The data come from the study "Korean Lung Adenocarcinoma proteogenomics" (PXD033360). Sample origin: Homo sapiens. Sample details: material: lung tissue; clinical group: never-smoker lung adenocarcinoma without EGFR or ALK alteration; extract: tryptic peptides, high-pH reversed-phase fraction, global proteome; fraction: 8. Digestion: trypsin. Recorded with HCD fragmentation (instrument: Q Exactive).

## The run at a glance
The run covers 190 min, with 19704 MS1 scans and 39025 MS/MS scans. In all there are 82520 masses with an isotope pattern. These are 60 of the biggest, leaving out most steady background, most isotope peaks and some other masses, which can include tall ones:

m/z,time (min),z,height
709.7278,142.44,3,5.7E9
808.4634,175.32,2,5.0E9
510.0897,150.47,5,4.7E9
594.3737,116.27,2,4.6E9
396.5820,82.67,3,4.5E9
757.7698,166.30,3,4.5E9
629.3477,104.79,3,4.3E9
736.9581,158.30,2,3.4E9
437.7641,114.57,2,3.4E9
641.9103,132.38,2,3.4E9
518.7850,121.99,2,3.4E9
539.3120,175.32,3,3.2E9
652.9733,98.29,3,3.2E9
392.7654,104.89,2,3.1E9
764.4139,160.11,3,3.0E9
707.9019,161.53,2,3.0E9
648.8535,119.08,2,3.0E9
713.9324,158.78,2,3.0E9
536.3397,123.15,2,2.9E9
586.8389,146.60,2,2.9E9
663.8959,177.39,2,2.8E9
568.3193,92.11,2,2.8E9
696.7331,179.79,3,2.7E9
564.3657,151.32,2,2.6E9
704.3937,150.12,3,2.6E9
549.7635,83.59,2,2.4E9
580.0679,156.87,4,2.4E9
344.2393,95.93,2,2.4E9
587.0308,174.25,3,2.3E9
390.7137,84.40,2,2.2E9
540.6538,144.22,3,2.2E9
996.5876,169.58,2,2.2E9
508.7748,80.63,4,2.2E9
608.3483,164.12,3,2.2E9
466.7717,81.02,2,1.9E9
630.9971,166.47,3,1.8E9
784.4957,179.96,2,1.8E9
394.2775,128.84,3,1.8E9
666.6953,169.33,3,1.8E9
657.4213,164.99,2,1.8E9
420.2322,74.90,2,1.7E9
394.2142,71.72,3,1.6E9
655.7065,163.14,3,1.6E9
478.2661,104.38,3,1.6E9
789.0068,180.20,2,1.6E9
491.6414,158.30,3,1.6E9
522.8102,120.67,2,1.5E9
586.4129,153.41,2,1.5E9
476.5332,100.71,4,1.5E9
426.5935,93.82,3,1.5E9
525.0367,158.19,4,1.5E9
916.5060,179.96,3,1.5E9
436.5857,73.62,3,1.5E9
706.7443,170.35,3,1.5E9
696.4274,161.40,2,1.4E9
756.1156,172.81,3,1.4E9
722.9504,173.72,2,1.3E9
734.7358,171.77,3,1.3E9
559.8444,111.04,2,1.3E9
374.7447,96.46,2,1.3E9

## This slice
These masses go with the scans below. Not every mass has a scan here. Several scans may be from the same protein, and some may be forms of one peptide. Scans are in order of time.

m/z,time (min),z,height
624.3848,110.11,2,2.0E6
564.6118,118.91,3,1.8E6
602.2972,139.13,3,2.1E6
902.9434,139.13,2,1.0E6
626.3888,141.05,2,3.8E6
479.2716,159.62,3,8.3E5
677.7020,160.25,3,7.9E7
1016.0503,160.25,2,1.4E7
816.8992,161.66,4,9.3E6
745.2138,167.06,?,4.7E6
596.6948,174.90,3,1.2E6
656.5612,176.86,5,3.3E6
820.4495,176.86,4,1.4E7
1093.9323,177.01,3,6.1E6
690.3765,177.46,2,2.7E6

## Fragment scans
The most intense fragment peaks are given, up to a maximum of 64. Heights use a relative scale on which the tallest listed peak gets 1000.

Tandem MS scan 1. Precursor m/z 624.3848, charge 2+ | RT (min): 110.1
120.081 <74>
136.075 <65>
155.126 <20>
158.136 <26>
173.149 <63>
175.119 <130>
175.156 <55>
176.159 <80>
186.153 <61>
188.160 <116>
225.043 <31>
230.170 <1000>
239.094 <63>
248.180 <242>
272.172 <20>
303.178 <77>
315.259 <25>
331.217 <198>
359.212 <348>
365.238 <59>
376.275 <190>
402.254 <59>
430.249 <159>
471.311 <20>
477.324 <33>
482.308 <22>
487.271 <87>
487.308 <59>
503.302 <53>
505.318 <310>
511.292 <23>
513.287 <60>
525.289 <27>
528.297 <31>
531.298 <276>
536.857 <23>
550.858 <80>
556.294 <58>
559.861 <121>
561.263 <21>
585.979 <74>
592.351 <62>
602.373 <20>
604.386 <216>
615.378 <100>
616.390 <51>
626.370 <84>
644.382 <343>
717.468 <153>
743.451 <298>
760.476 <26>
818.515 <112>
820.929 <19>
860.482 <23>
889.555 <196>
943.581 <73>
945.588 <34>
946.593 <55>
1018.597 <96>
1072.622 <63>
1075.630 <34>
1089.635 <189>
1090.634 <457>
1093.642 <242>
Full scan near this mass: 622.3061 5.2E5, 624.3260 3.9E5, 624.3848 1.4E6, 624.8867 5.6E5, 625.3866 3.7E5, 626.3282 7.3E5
Ions assigned: 230.17: intact tag, 331.22: a1, 359.21: b1, 402.25: a2, 430.25: b2, 487.31: y2-H2O, 503.30: a3, 505.32: y2, 513.29: b3-H2O, 531.30: b3, 550.86: b6^2+, 604.39: y3, 615.38: precursor-H2O^2+, 616.39: a4, 626.37: b4-H2O, 644.38: b4, 717.47: y4, 743.45: b5, 818.52: y5, 889.56: y6
Call: (tmt)-EATIVK(tmt)E, 99%

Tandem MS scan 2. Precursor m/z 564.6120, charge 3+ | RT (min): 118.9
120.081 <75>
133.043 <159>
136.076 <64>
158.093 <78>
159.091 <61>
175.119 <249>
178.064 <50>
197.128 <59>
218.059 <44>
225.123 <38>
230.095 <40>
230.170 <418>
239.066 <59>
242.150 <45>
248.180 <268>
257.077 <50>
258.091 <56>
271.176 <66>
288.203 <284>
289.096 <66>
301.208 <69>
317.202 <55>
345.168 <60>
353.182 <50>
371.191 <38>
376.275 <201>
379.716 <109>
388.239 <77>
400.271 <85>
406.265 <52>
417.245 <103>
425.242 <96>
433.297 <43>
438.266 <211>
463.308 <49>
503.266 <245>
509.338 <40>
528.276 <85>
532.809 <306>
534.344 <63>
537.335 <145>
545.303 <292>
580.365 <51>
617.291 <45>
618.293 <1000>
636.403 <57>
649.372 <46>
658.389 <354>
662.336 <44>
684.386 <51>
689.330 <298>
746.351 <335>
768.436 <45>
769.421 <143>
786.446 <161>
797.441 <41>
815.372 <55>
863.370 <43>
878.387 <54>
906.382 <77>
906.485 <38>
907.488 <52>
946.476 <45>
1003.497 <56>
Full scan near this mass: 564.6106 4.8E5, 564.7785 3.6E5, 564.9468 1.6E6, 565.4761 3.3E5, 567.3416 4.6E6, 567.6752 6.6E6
Ions assigned: 133.04: immonium C(cam), 158.09: y1-NH3, 175.12: y1, 218.06: GC(cam) internal, 230.17: intact tag, 242.15: QL internal, 271.18: y2-NH3, 288.20: y2, 289.10: C(cam)Q internal, 317.20: b1, 353.18: LQE-H2O internal, 371.19: LQE internal, 388.24: b2, 417.25: y3, 503.27: b3, 528.28: y4-NH3, 545.30: y4, 618.29: b4, 658.39: y5, 689.33: b5, 746.35: b6, 768.44: y6-H2O, 769.42: y6-NH3, 786.45: y6, 878.39: a7, 906.38: b7, 946.48: y7, 1003.50: y8
Call: (tmt)-SADDAGC(cam)QLQELR, 99%
Probably mixed in: (tmt)-AHVVPC(cam)FDASK(tmt) (3+, m/z 563.64): 376.28: y1, 438.27: b2, 463.31: y2, 534.34: y3, 537.34: b3, 636.40: b4, 649.37: y4

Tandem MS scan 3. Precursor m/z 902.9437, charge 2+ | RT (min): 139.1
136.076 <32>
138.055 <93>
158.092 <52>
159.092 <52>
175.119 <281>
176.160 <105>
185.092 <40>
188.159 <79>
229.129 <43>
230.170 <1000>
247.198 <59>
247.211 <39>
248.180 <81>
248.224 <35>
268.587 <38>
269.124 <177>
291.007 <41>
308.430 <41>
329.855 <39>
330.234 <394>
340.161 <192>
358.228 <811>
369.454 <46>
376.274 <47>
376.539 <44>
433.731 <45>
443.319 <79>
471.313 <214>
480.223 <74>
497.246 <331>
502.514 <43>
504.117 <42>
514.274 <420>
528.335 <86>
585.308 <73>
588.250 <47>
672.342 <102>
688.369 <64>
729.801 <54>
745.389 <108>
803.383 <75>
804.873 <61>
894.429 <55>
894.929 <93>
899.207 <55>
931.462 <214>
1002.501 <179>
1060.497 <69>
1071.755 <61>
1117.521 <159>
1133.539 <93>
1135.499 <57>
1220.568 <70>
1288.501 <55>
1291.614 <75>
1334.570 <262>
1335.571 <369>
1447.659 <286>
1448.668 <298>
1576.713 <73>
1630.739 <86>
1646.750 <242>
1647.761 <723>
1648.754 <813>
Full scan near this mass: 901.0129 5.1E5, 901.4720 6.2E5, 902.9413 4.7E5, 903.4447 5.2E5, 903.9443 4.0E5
Ions assigned: 158.09: y1-NH3, 159.09: immonium W, 175.12: y1, 229.13: y2-NH3, 230.17: intact tag, 269.12: PGN internal, 330.23: a1, 340.16: APGN internal, 358.23: b1, 443.32: a2, 471.31: b2, 497.25: y5-NH3, 514.27: y5, 528.34: b3, 585.31: y6, 672.34: y7, 688.37: b4, 745.39: b5, 803.38: y8, 894.43: precursor-NH3^2+, 894.93: precursor-NH3^2+ isotope, 931.46: b6, 1002.50: b7, 1060.50: y10, 1117.52: y11, 1133.54: b8, 1220.57: b9, 1291.61: b10, 1334.57: y13, 1335.57: y13 isotope, 1447.66: y14, 1448.67: y14 isotope
Call: (tmt)-QLGC(cam)GWAMSAPGNAR, 99%

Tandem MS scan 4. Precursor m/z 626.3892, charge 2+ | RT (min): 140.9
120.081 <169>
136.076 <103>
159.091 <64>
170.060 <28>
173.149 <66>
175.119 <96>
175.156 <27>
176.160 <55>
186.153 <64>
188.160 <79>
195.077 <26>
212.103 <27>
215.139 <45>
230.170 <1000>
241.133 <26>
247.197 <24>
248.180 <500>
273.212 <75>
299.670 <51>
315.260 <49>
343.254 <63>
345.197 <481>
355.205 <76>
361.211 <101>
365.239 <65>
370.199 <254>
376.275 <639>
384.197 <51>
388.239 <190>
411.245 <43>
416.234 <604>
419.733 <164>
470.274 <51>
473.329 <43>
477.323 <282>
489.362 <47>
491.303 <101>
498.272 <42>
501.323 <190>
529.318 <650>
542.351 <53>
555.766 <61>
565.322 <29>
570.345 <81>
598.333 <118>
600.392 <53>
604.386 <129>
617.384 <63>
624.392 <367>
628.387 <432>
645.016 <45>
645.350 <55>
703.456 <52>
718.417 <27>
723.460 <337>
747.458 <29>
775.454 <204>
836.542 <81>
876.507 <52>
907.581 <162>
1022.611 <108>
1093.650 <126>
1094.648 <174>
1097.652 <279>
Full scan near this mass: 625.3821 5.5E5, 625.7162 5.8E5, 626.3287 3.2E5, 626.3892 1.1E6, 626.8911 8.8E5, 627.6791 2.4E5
Ions assigned: 120.08: immonium F, 230.17: intact tag, 345.20: b1, 376.28: y1, 388.24: a2, 416.23: b2, 477.32: y2, 501.32: a3, 529.32: b3, 600.39: a4, 617.38: precursor-H2O^2+, 624.39: y3, 628.39: b4, 723.46: y4, 747.46: a5, 775.45: b5, 836.54: y5, 876.51: b6, 907.58: y6
Call: (tmt)-DAIVFTK(tmt), 85% / (tmt)-DALVFTK(tmt), 10%
I/L variants: identical fragment masses.

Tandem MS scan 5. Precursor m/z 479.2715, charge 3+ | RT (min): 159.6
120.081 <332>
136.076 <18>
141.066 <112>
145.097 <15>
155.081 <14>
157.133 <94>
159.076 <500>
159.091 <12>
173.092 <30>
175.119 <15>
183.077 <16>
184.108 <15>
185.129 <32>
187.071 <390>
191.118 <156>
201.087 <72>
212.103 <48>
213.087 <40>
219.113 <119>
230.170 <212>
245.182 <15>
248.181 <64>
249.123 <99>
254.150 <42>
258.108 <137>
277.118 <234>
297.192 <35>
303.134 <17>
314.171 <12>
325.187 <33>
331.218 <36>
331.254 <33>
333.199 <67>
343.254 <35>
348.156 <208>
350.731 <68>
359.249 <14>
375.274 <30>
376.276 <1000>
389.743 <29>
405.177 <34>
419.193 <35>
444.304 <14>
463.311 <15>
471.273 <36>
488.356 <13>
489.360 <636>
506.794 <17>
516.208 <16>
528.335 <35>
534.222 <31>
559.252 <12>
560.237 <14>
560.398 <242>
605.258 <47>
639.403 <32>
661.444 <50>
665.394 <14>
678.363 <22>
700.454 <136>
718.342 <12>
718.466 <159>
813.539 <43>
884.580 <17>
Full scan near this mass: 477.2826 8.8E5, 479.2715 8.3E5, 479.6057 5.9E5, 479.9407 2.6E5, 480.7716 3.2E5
Ions assigned: 120.08: immonium F, 145.10: TA-CO internal, 155.08: TA-H2O internal, 157.13: AL-CO internal, 159.08: a2, 173.09: TA internal, 183.08: EA-H2O internal, 185.13: AL internal, 187.07: b2, 191.12: AF-CO internal, 201.09: EA internal, 219.11: AF internal, 230.17: intact tag, 245.18: y2^2+, 249.12: FE-CO internal, 258.11: b3, 277.12: FE internal, 314.17: EAL internal, 348.16: AFE internal, 350.73: y5-H2O^2+, 359.25: y1-NH3, 376.28: y1, 405.18: b4, 419.19: AAFE internal, 489.36: y2, 516.21: b5-H2O, 534.22: b5, 560.40: y3, 605.26: b6, 661.44: y4, 700.45: y5-H2O, 718.34: b7, 718.47: y5, 813.54: y6-H2O, 884.58: y7-H2O
Call: DAAFEALGTALK(tmt), 99%

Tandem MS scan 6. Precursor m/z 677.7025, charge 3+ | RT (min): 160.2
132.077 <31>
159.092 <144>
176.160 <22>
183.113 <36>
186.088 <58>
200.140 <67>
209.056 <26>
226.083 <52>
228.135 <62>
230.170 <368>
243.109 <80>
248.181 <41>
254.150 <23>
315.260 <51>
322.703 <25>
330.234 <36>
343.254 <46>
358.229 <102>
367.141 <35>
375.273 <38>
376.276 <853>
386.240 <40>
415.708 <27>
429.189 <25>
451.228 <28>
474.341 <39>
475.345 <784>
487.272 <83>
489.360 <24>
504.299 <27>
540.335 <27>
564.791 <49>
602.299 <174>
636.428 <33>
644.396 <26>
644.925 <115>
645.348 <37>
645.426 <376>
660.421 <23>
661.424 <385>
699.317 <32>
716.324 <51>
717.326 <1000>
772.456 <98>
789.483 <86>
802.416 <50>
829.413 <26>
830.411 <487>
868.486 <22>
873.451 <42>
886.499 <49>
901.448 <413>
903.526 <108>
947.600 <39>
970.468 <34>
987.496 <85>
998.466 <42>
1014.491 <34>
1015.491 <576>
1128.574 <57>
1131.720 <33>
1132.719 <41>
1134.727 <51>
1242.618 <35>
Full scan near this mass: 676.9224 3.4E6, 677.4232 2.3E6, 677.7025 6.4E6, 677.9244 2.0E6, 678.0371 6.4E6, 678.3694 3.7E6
Ions assigned: 159.09: immonium W, 186.09: AN internal, 200.14: NI-CO internal, 228.14: NI internal, 230.17: intact tag, 243.11: NQ internal, 322.70: y3-NH3^2+, 330.23: a1, 358.23: b1, 376.28: y1, 429.19: NQW internal, 475.35: y2, 487.27: b2, 602.30: b3, 644.40: y3-NH3, 661.42: y3, 699.32: b4-H2O, 717.33: b4, 772.46: y4-NH3, 789.48: y4, 802.42: a5, 830.41: b5, 873.45: a6, 886.50: y5-NH3, 901.45: b6, 903.53: y5, 987.50: a7, 998.47: b7-NH3, 1015.49: b7, 1128.57: b8, 1242.62: b9
Call: (tmt)-QEDDLANINQWVK(tmt), 99%

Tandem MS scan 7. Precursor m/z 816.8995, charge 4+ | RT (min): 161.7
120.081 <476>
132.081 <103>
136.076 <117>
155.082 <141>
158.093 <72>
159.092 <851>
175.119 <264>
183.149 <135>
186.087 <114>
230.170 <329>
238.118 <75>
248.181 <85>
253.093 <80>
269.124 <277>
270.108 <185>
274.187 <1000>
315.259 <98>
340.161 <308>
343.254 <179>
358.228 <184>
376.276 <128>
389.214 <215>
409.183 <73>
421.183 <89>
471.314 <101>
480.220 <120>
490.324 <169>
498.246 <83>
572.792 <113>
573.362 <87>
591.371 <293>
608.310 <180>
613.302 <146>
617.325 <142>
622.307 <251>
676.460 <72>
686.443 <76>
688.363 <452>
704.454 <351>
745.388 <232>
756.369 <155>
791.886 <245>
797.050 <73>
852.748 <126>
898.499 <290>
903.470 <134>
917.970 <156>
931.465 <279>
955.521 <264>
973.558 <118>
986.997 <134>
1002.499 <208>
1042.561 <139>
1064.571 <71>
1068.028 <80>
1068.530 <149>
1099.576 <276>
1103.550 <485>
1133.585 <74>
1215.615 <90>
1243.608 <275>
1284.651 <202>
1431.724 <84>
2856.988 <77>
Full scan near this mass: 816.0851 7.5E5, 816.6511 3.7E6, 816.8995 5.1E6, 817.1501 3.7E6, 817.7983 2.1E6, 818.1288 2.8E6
Ions assigned: 120.08: immonium F, 155.08: GP internal, 158.09: y1-NH3, 159.09: immonium W, 175.12: y1, 186.09: NA internal, 230.17: intact tag, 274.19: y2, 358.23: b1, 389.21: y3, 471.31: b2, 617.33: y5, 688.36: b4, 745.39: b5, 898.50: y8, 903.47: a6, 931.47: b6, 955.52: y9, 1002.50: b7, 1042.56: y10, 1099.58: y11, 1284.65: y13, 1431.72: y14
Call: (tmt)-QLGC(cam)GWAMSAP(ox)GNAWFGQGSGPIALDDVR with an M+1 precursor, 55% / (tmt)-QLGC(cam)GWAM(ox)SAPGNAWFGQGSGPIALDDVR with an M+1 precursor, 25% / something unlisted, 20%
The doubt is over which residue is modified.

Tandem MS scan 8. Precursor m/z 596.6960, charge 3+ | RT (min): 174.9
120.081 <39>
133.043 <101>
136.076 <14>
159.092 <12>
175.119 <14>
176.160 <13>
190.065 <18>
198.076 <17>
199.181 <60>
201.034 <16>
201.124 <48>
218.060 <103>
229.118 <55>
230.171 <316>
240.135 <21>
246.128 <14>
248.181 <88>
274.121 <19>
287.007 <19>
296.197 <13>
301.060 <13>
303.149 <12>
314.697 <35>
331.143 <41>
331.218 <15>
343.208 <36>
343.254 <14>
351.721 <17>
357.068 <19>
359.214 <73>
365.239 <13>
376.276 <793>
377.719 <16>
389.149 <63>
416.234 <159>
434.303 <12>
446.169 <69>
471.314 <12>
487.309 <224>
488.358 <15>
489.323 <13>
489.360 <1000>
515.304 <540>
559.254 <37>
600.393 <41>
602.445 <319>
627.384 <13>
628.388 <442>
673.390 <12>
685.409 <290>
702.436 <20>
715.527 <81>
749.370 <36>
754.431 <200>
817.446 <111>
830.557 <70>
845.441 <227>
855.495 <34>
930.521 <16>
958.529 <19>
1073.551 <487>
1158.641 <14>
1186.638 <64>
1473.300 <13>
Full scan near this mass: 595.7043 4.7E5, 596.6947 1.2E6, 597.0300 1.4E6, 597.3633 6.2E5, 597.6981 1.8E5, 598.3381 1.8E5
Ions assigned: 133.04: immonium C(cam), 190.07: GC(cam)-CO internal, 201.12: LD-CO internal, 218.06: GC(cam) internal, 229.12: LD internal, 230.17: intact tag, 246.13: C(cam)L-CO internal, 274.12: C(cam)L internal, 331.14: IGC(cam) internal, 331.22: a1, 359.21: b1, 376.28: y1, 389.15: C(cam)LD internal, 416.23: b2, 446.17: GC(cam)LD internal, 487.31: a3, 489.36: y2, 515.30: b3, 600.39: a4, 602.45: y3, 628.39: b4, 685.41: b5, 715.53: y4, 817.45: a6, 830.56: y5, 845.44: b6, 958.53: b7, 1073.55: b8, 1158.64: a9, 1186.64: b9
Call: (tmt)-EGVIGC(cam)LDLILK(tmt), 99%

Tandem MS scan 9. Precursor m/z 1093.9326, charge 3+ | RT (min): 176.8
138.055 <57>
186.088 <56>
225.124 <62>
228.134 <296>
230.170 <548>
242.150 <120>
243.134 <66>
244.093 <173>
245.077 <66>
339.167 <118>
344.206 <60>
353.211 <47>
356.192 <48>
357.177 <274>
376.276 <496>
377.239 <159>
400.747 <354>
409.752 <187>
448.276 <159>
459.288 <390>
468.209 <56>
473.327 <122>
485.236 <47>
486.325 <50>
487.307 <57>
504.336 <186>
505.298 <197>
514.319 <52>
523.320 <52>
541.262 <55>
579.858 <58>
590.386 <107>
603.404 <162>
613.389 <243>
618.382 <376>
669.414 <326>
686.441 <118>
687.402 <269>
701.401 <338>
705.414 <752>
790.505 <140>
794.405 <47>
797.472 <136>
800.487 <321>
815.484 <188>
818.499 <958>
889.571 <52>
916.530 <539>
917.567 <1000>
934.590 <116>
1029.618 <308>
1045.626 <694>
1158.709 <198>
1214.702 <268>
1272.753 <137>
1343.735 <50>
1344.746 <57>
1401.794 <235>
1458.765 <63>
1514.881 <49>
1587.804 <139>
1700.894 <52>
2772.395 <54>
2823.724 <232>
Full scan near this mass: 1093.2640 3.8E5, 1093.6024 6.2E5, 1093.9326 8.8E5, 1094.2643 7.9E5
Ions assigned: 186.09: GQ internal, 225.12: EL-H2O internal, 228.13: VQ internal, 230.17: intact tag, 242.15: QL internal, 243.13: EL internal, 244.09: NE internal, 245.08: ED internal, 339.17: LNE-H2O internal, 356.19: QLN internal, 357.18: LNE internal, 376.28: y1, 377.24: b1, 448.28: b2, 485.24: QLNE internal, 486.33: y2-H2O, 487.31: y2-NH3, 504.34: y2, 505.30: b3, 590.39: a4, 603.40: y3, 618.38: b4, 686.44: y4-CH4SO, 687.40: b5-H2O, 705.41: b5, 790.51: a6, 800.49: b6-H2O, 815.48: y5-CH4SO, 818.50: b6, 889.57: a7, 916.53: y6-CH4SO, 917.57: b7, 1029.62: y7-CH4SO, 1045.63: b8, 1158.71: b9, 1214.70: y9-CH4SO, 1272.75: b10, 1343.74: y10-CH4SO, 1344.75: y10-CH4SO isotope, 1401.79: b11, 1458.77: y11-CH4SO, 1514.88: b12, 1587.80: y12-CH4SO, 1700.89: y13-CH4SO
Call: (tmt)-FAGLSLVQLNELLEDEGQLTEM(ox)VQK(tmt) with an M+1 precursor, 90%

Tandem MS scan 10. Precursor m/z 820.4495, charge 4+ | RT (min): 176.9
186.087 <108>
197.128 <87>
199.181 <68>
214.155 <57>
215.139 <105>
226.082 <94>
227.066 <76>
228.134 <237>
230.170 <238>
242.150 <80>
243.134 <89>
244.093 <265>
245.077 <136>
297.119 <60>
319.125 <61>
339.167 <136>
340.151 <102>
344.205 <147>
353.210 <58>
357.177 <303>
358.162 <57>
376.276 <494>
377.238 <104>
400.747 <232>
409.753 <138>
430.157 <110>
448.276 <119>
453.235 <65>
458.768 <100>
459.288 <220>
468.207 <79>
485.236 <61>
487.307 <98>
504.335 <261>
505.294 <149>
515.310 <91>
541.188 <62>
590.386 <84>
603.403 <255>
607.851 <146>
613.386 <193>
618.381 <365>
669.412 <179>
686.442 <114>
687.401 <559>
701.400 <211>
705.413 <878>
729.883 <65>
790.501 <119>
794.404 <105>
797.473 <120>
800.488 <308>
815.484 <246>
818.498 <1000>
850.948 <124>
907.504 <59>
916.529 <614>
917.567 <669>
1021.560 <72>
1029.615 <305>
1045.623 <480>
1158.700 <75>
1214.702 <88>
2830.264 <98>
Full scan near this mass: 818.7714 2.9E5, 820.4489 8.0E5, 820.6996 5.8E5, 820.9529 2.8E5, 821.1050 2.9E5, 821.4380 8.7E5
Ions assigned: 186.09: GQ internal, 197.13: LT-H2O internal, 214.16: QL-CO internal, 215.14: LT internal, 226.08: NE-H2O internal, 227.07: ED-H2O internal, 228.13: VQ internal, 230.17: intact tag, 242.15: QL internal, 243.13: EL internal, 244.09: NE internal, 245.08: ED internal, 339.17: LNE-H2O internal, 340.15: LED-H2O internal, 357.18: LNE internal, 358.16: LED internal, 376.28: y1, 377.24: b1, 430.16: DEGQ internal, 448.28: b2, 485.24: QLNE internal, 487.31: y2-NH3, 504.34: y2, 505.29: b3, 590.39: a4, 603.40: y3, 618.38: b4, 686.44: y4-CH4SO, 687.40: b5-H2O, 705.41: b5, 790.50: a6, 800.49: b6-H2O, 815.48: y5-CH4SO, 818.50: b6, 916.53: y6-CH4SO, 917.57: b7, 1029.62: y7-CH4SO, 1045.62: b8, 1158.70: b9, 1214.70: y9-CH4SO
Call: (tmt)-FAGLSLVQLNELLEDEGQLTEM(ox)VQK(tmt), 90%

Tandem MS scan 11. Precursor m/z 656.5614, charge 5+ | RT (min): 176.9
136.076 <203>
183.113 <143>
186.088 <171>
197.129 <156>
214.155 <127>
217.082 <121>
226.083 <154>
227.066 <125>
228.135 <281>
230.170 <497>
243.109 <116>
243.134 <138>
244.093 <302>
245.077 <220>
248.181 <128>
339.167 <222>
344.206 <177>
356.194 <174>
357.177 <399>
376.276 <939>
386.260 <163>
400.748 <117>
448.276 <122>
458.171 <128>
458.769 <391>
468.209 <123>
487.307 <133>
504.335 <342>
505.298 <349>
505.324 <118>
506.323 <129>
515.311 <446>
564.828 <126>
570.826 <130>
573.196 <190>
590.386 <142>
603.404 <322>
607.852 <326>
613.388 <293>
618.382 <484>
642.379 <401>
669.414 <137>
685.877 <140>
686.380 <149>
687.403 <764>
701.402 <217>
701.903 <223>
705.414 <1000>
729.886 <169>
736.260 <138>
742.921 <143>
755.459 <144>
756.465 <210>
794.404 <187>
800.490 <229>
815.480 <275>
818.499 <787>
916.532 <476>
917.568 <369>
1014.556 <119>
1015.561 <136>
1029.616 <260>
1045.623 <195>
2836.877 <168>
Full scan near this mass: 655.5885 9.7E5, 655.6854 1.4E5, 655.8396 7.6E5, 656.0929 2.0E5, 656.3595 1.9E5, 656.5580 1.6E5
Same neutral mass as scan 10, in a different charge state and at about the same time. Recurring here: scan 10's b4, b5, b6, b7, b8, y1, y2 and y3.
Ions assigned: 230.17: intact tag, 339.17: LNE-H2O internal, 356.19: QLN internal, 357.18: LNE internal, 376.28: y1, 448.28: b2, 487.31: y2-NH3, 504.34: y2, 505.30: b3, 590.39: a4, 603.40: y3, 618.38: b4, 687.40: b5-H2O, 705.41: b5, 800.49: b6-H2O, 815.48: y5-CH4SO, 818.50: b6, 916.53: y6-CH4SO, 917.57: b7, 1029.62: y7-CH4SO, 1045.62: b8
Call: (tmt)-FAGLSLVQLNELLEDEGQLTEM(ox)VQK(tmt), 90%

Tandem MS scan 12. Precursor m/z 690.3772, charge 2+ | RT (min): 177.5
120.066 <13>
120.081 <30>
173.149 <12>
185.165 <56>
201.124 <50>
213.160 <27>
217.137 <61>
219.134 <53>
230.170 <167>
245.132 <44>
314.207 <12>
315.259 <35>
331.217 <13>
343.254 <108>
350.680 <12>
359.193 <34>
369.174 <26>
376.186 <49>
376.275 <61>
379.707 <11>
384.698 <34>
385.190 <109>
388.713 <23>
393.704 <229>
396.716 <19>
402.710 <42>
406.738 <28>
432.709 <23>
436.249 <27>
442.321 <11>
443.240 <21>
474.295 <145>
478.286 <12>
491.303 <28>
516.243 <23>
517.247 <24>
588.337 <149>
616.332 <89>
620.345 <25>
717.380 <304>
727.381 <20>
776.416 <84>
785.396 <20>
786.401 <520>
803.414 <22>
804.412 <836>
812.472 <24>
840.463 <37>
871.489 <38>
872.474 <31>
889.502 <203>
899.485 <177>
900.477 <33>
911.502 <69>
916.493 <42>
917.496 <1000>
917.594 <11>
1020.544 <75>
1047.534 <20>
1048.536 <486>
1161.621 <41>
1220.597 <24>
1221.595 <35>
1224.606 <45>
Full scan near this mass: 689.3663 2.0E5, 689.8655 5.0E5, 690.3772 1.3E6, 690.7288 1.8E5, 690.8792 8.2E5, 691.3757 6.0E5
Ions assigned: 120.07: y1, 185.17: LV-CO internal, 201.12: y2-H2O, 213.16: LV internal, 217.14: LM-CO internal, 219.13: y2, 230.17: intact tag, 245.13: LM internal, 314.21: y3-H2O, 315.26: a1, 343.25: b1, 474.30: b2, 588.34: b3, 717.38: b4, 776.42: a5, 786.40: b5-H2O, 804.41: b5, 889.50: a6, 899.49: b6-H2O, 900.48: b6-NH3, 917.50: b6, 1020.54: a7, 1048.54: b7, 1161.62: b8
Call: (tmt)-LMNESLMLVT, 99%

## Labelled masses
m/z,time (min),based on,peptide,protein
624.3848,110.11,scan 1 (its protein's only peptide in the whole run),(tmt)-EATIVK(tmt)E,IRS2 (rests on one peptide)
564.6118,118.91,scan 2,(tmt)-SADDAGC(cam)QLQELR,MORC3
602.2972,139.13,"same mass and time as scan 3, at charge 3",(tmt)-QLGC(cam)GWAMSAPGNAR,DMBT1
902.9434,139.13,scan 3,(tmt)-QLGC(cam)GWAMSAPGNAR,DMBT1
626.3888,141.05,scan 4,(tmt)-DAIVFTK(tmt),MORC3 (or a close relative)
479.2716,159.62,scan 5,DAAFEALGTALK(tmt),CKAP5
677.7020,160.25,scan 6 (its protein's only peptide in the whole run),(tmt)-QEDDLANINQWVK(tmt),SERPINF2 (rests on one peptide)
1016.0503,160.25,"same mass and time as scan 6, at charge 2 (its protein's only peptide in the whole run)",(tmt)-QEDDLANINQWVK(tmt),SERPINF2 (rests on one peptide)
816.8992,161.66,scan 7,(tmt)-QLGC(cam)GWAMSAP(ox)GNAWFGQGSGPIALDDVR with an M+1 precursor (site uncertain),DMBT1
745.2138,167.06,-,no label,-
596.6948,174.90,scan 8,(tmt)-EGVIGC(cam)LDLILK(tmt),CKAP5
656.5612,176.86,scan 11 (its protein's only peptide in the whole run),(tmt)-FAGLSLVQLNELLEDEGQLTEM(ox)VQK(tmt),VPS37B (rests on one peptide)
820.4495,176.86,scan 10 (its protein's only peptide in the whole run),(tmt)-FAGLSLVQLNELLEDEGQLTEM(ox)VQK(tmt),VPS37B (rests on one peptide)
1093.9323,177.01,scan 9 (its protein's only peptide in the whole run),(tmt)-FAGLSLVQLNELLEDEGQLTEM(ox)VQK(tmt) with an M+1 precursor,VPS37B (rests on one peptide)
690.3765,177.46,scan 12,(tmt)-LMNESLMLVT,FH

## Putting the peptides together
- Scans 2 and 4: 2 peptides of MORC family CW-type zinc finger protein 3 (MORC3, Q14149). These scans cover residues 114-120 and 688-700 of its 939 residues. 1 of the peptides could also come from a close relative.
- Scans 3 and 7: 2 peptides of Scavenger receptor cysteine-rich domain-containing protein DMBT1 (DMBT1, Q9UGM3). These scans cover residues 142-170 and 1033-1047 of its 2413 residues.
- Scans 5 and 8: 2 peptides of Cytoskeleton-associated protein 5 (CKAP5, Q14008). These scans cover residues 457-468 and 1236-1247 of its 2032 residues.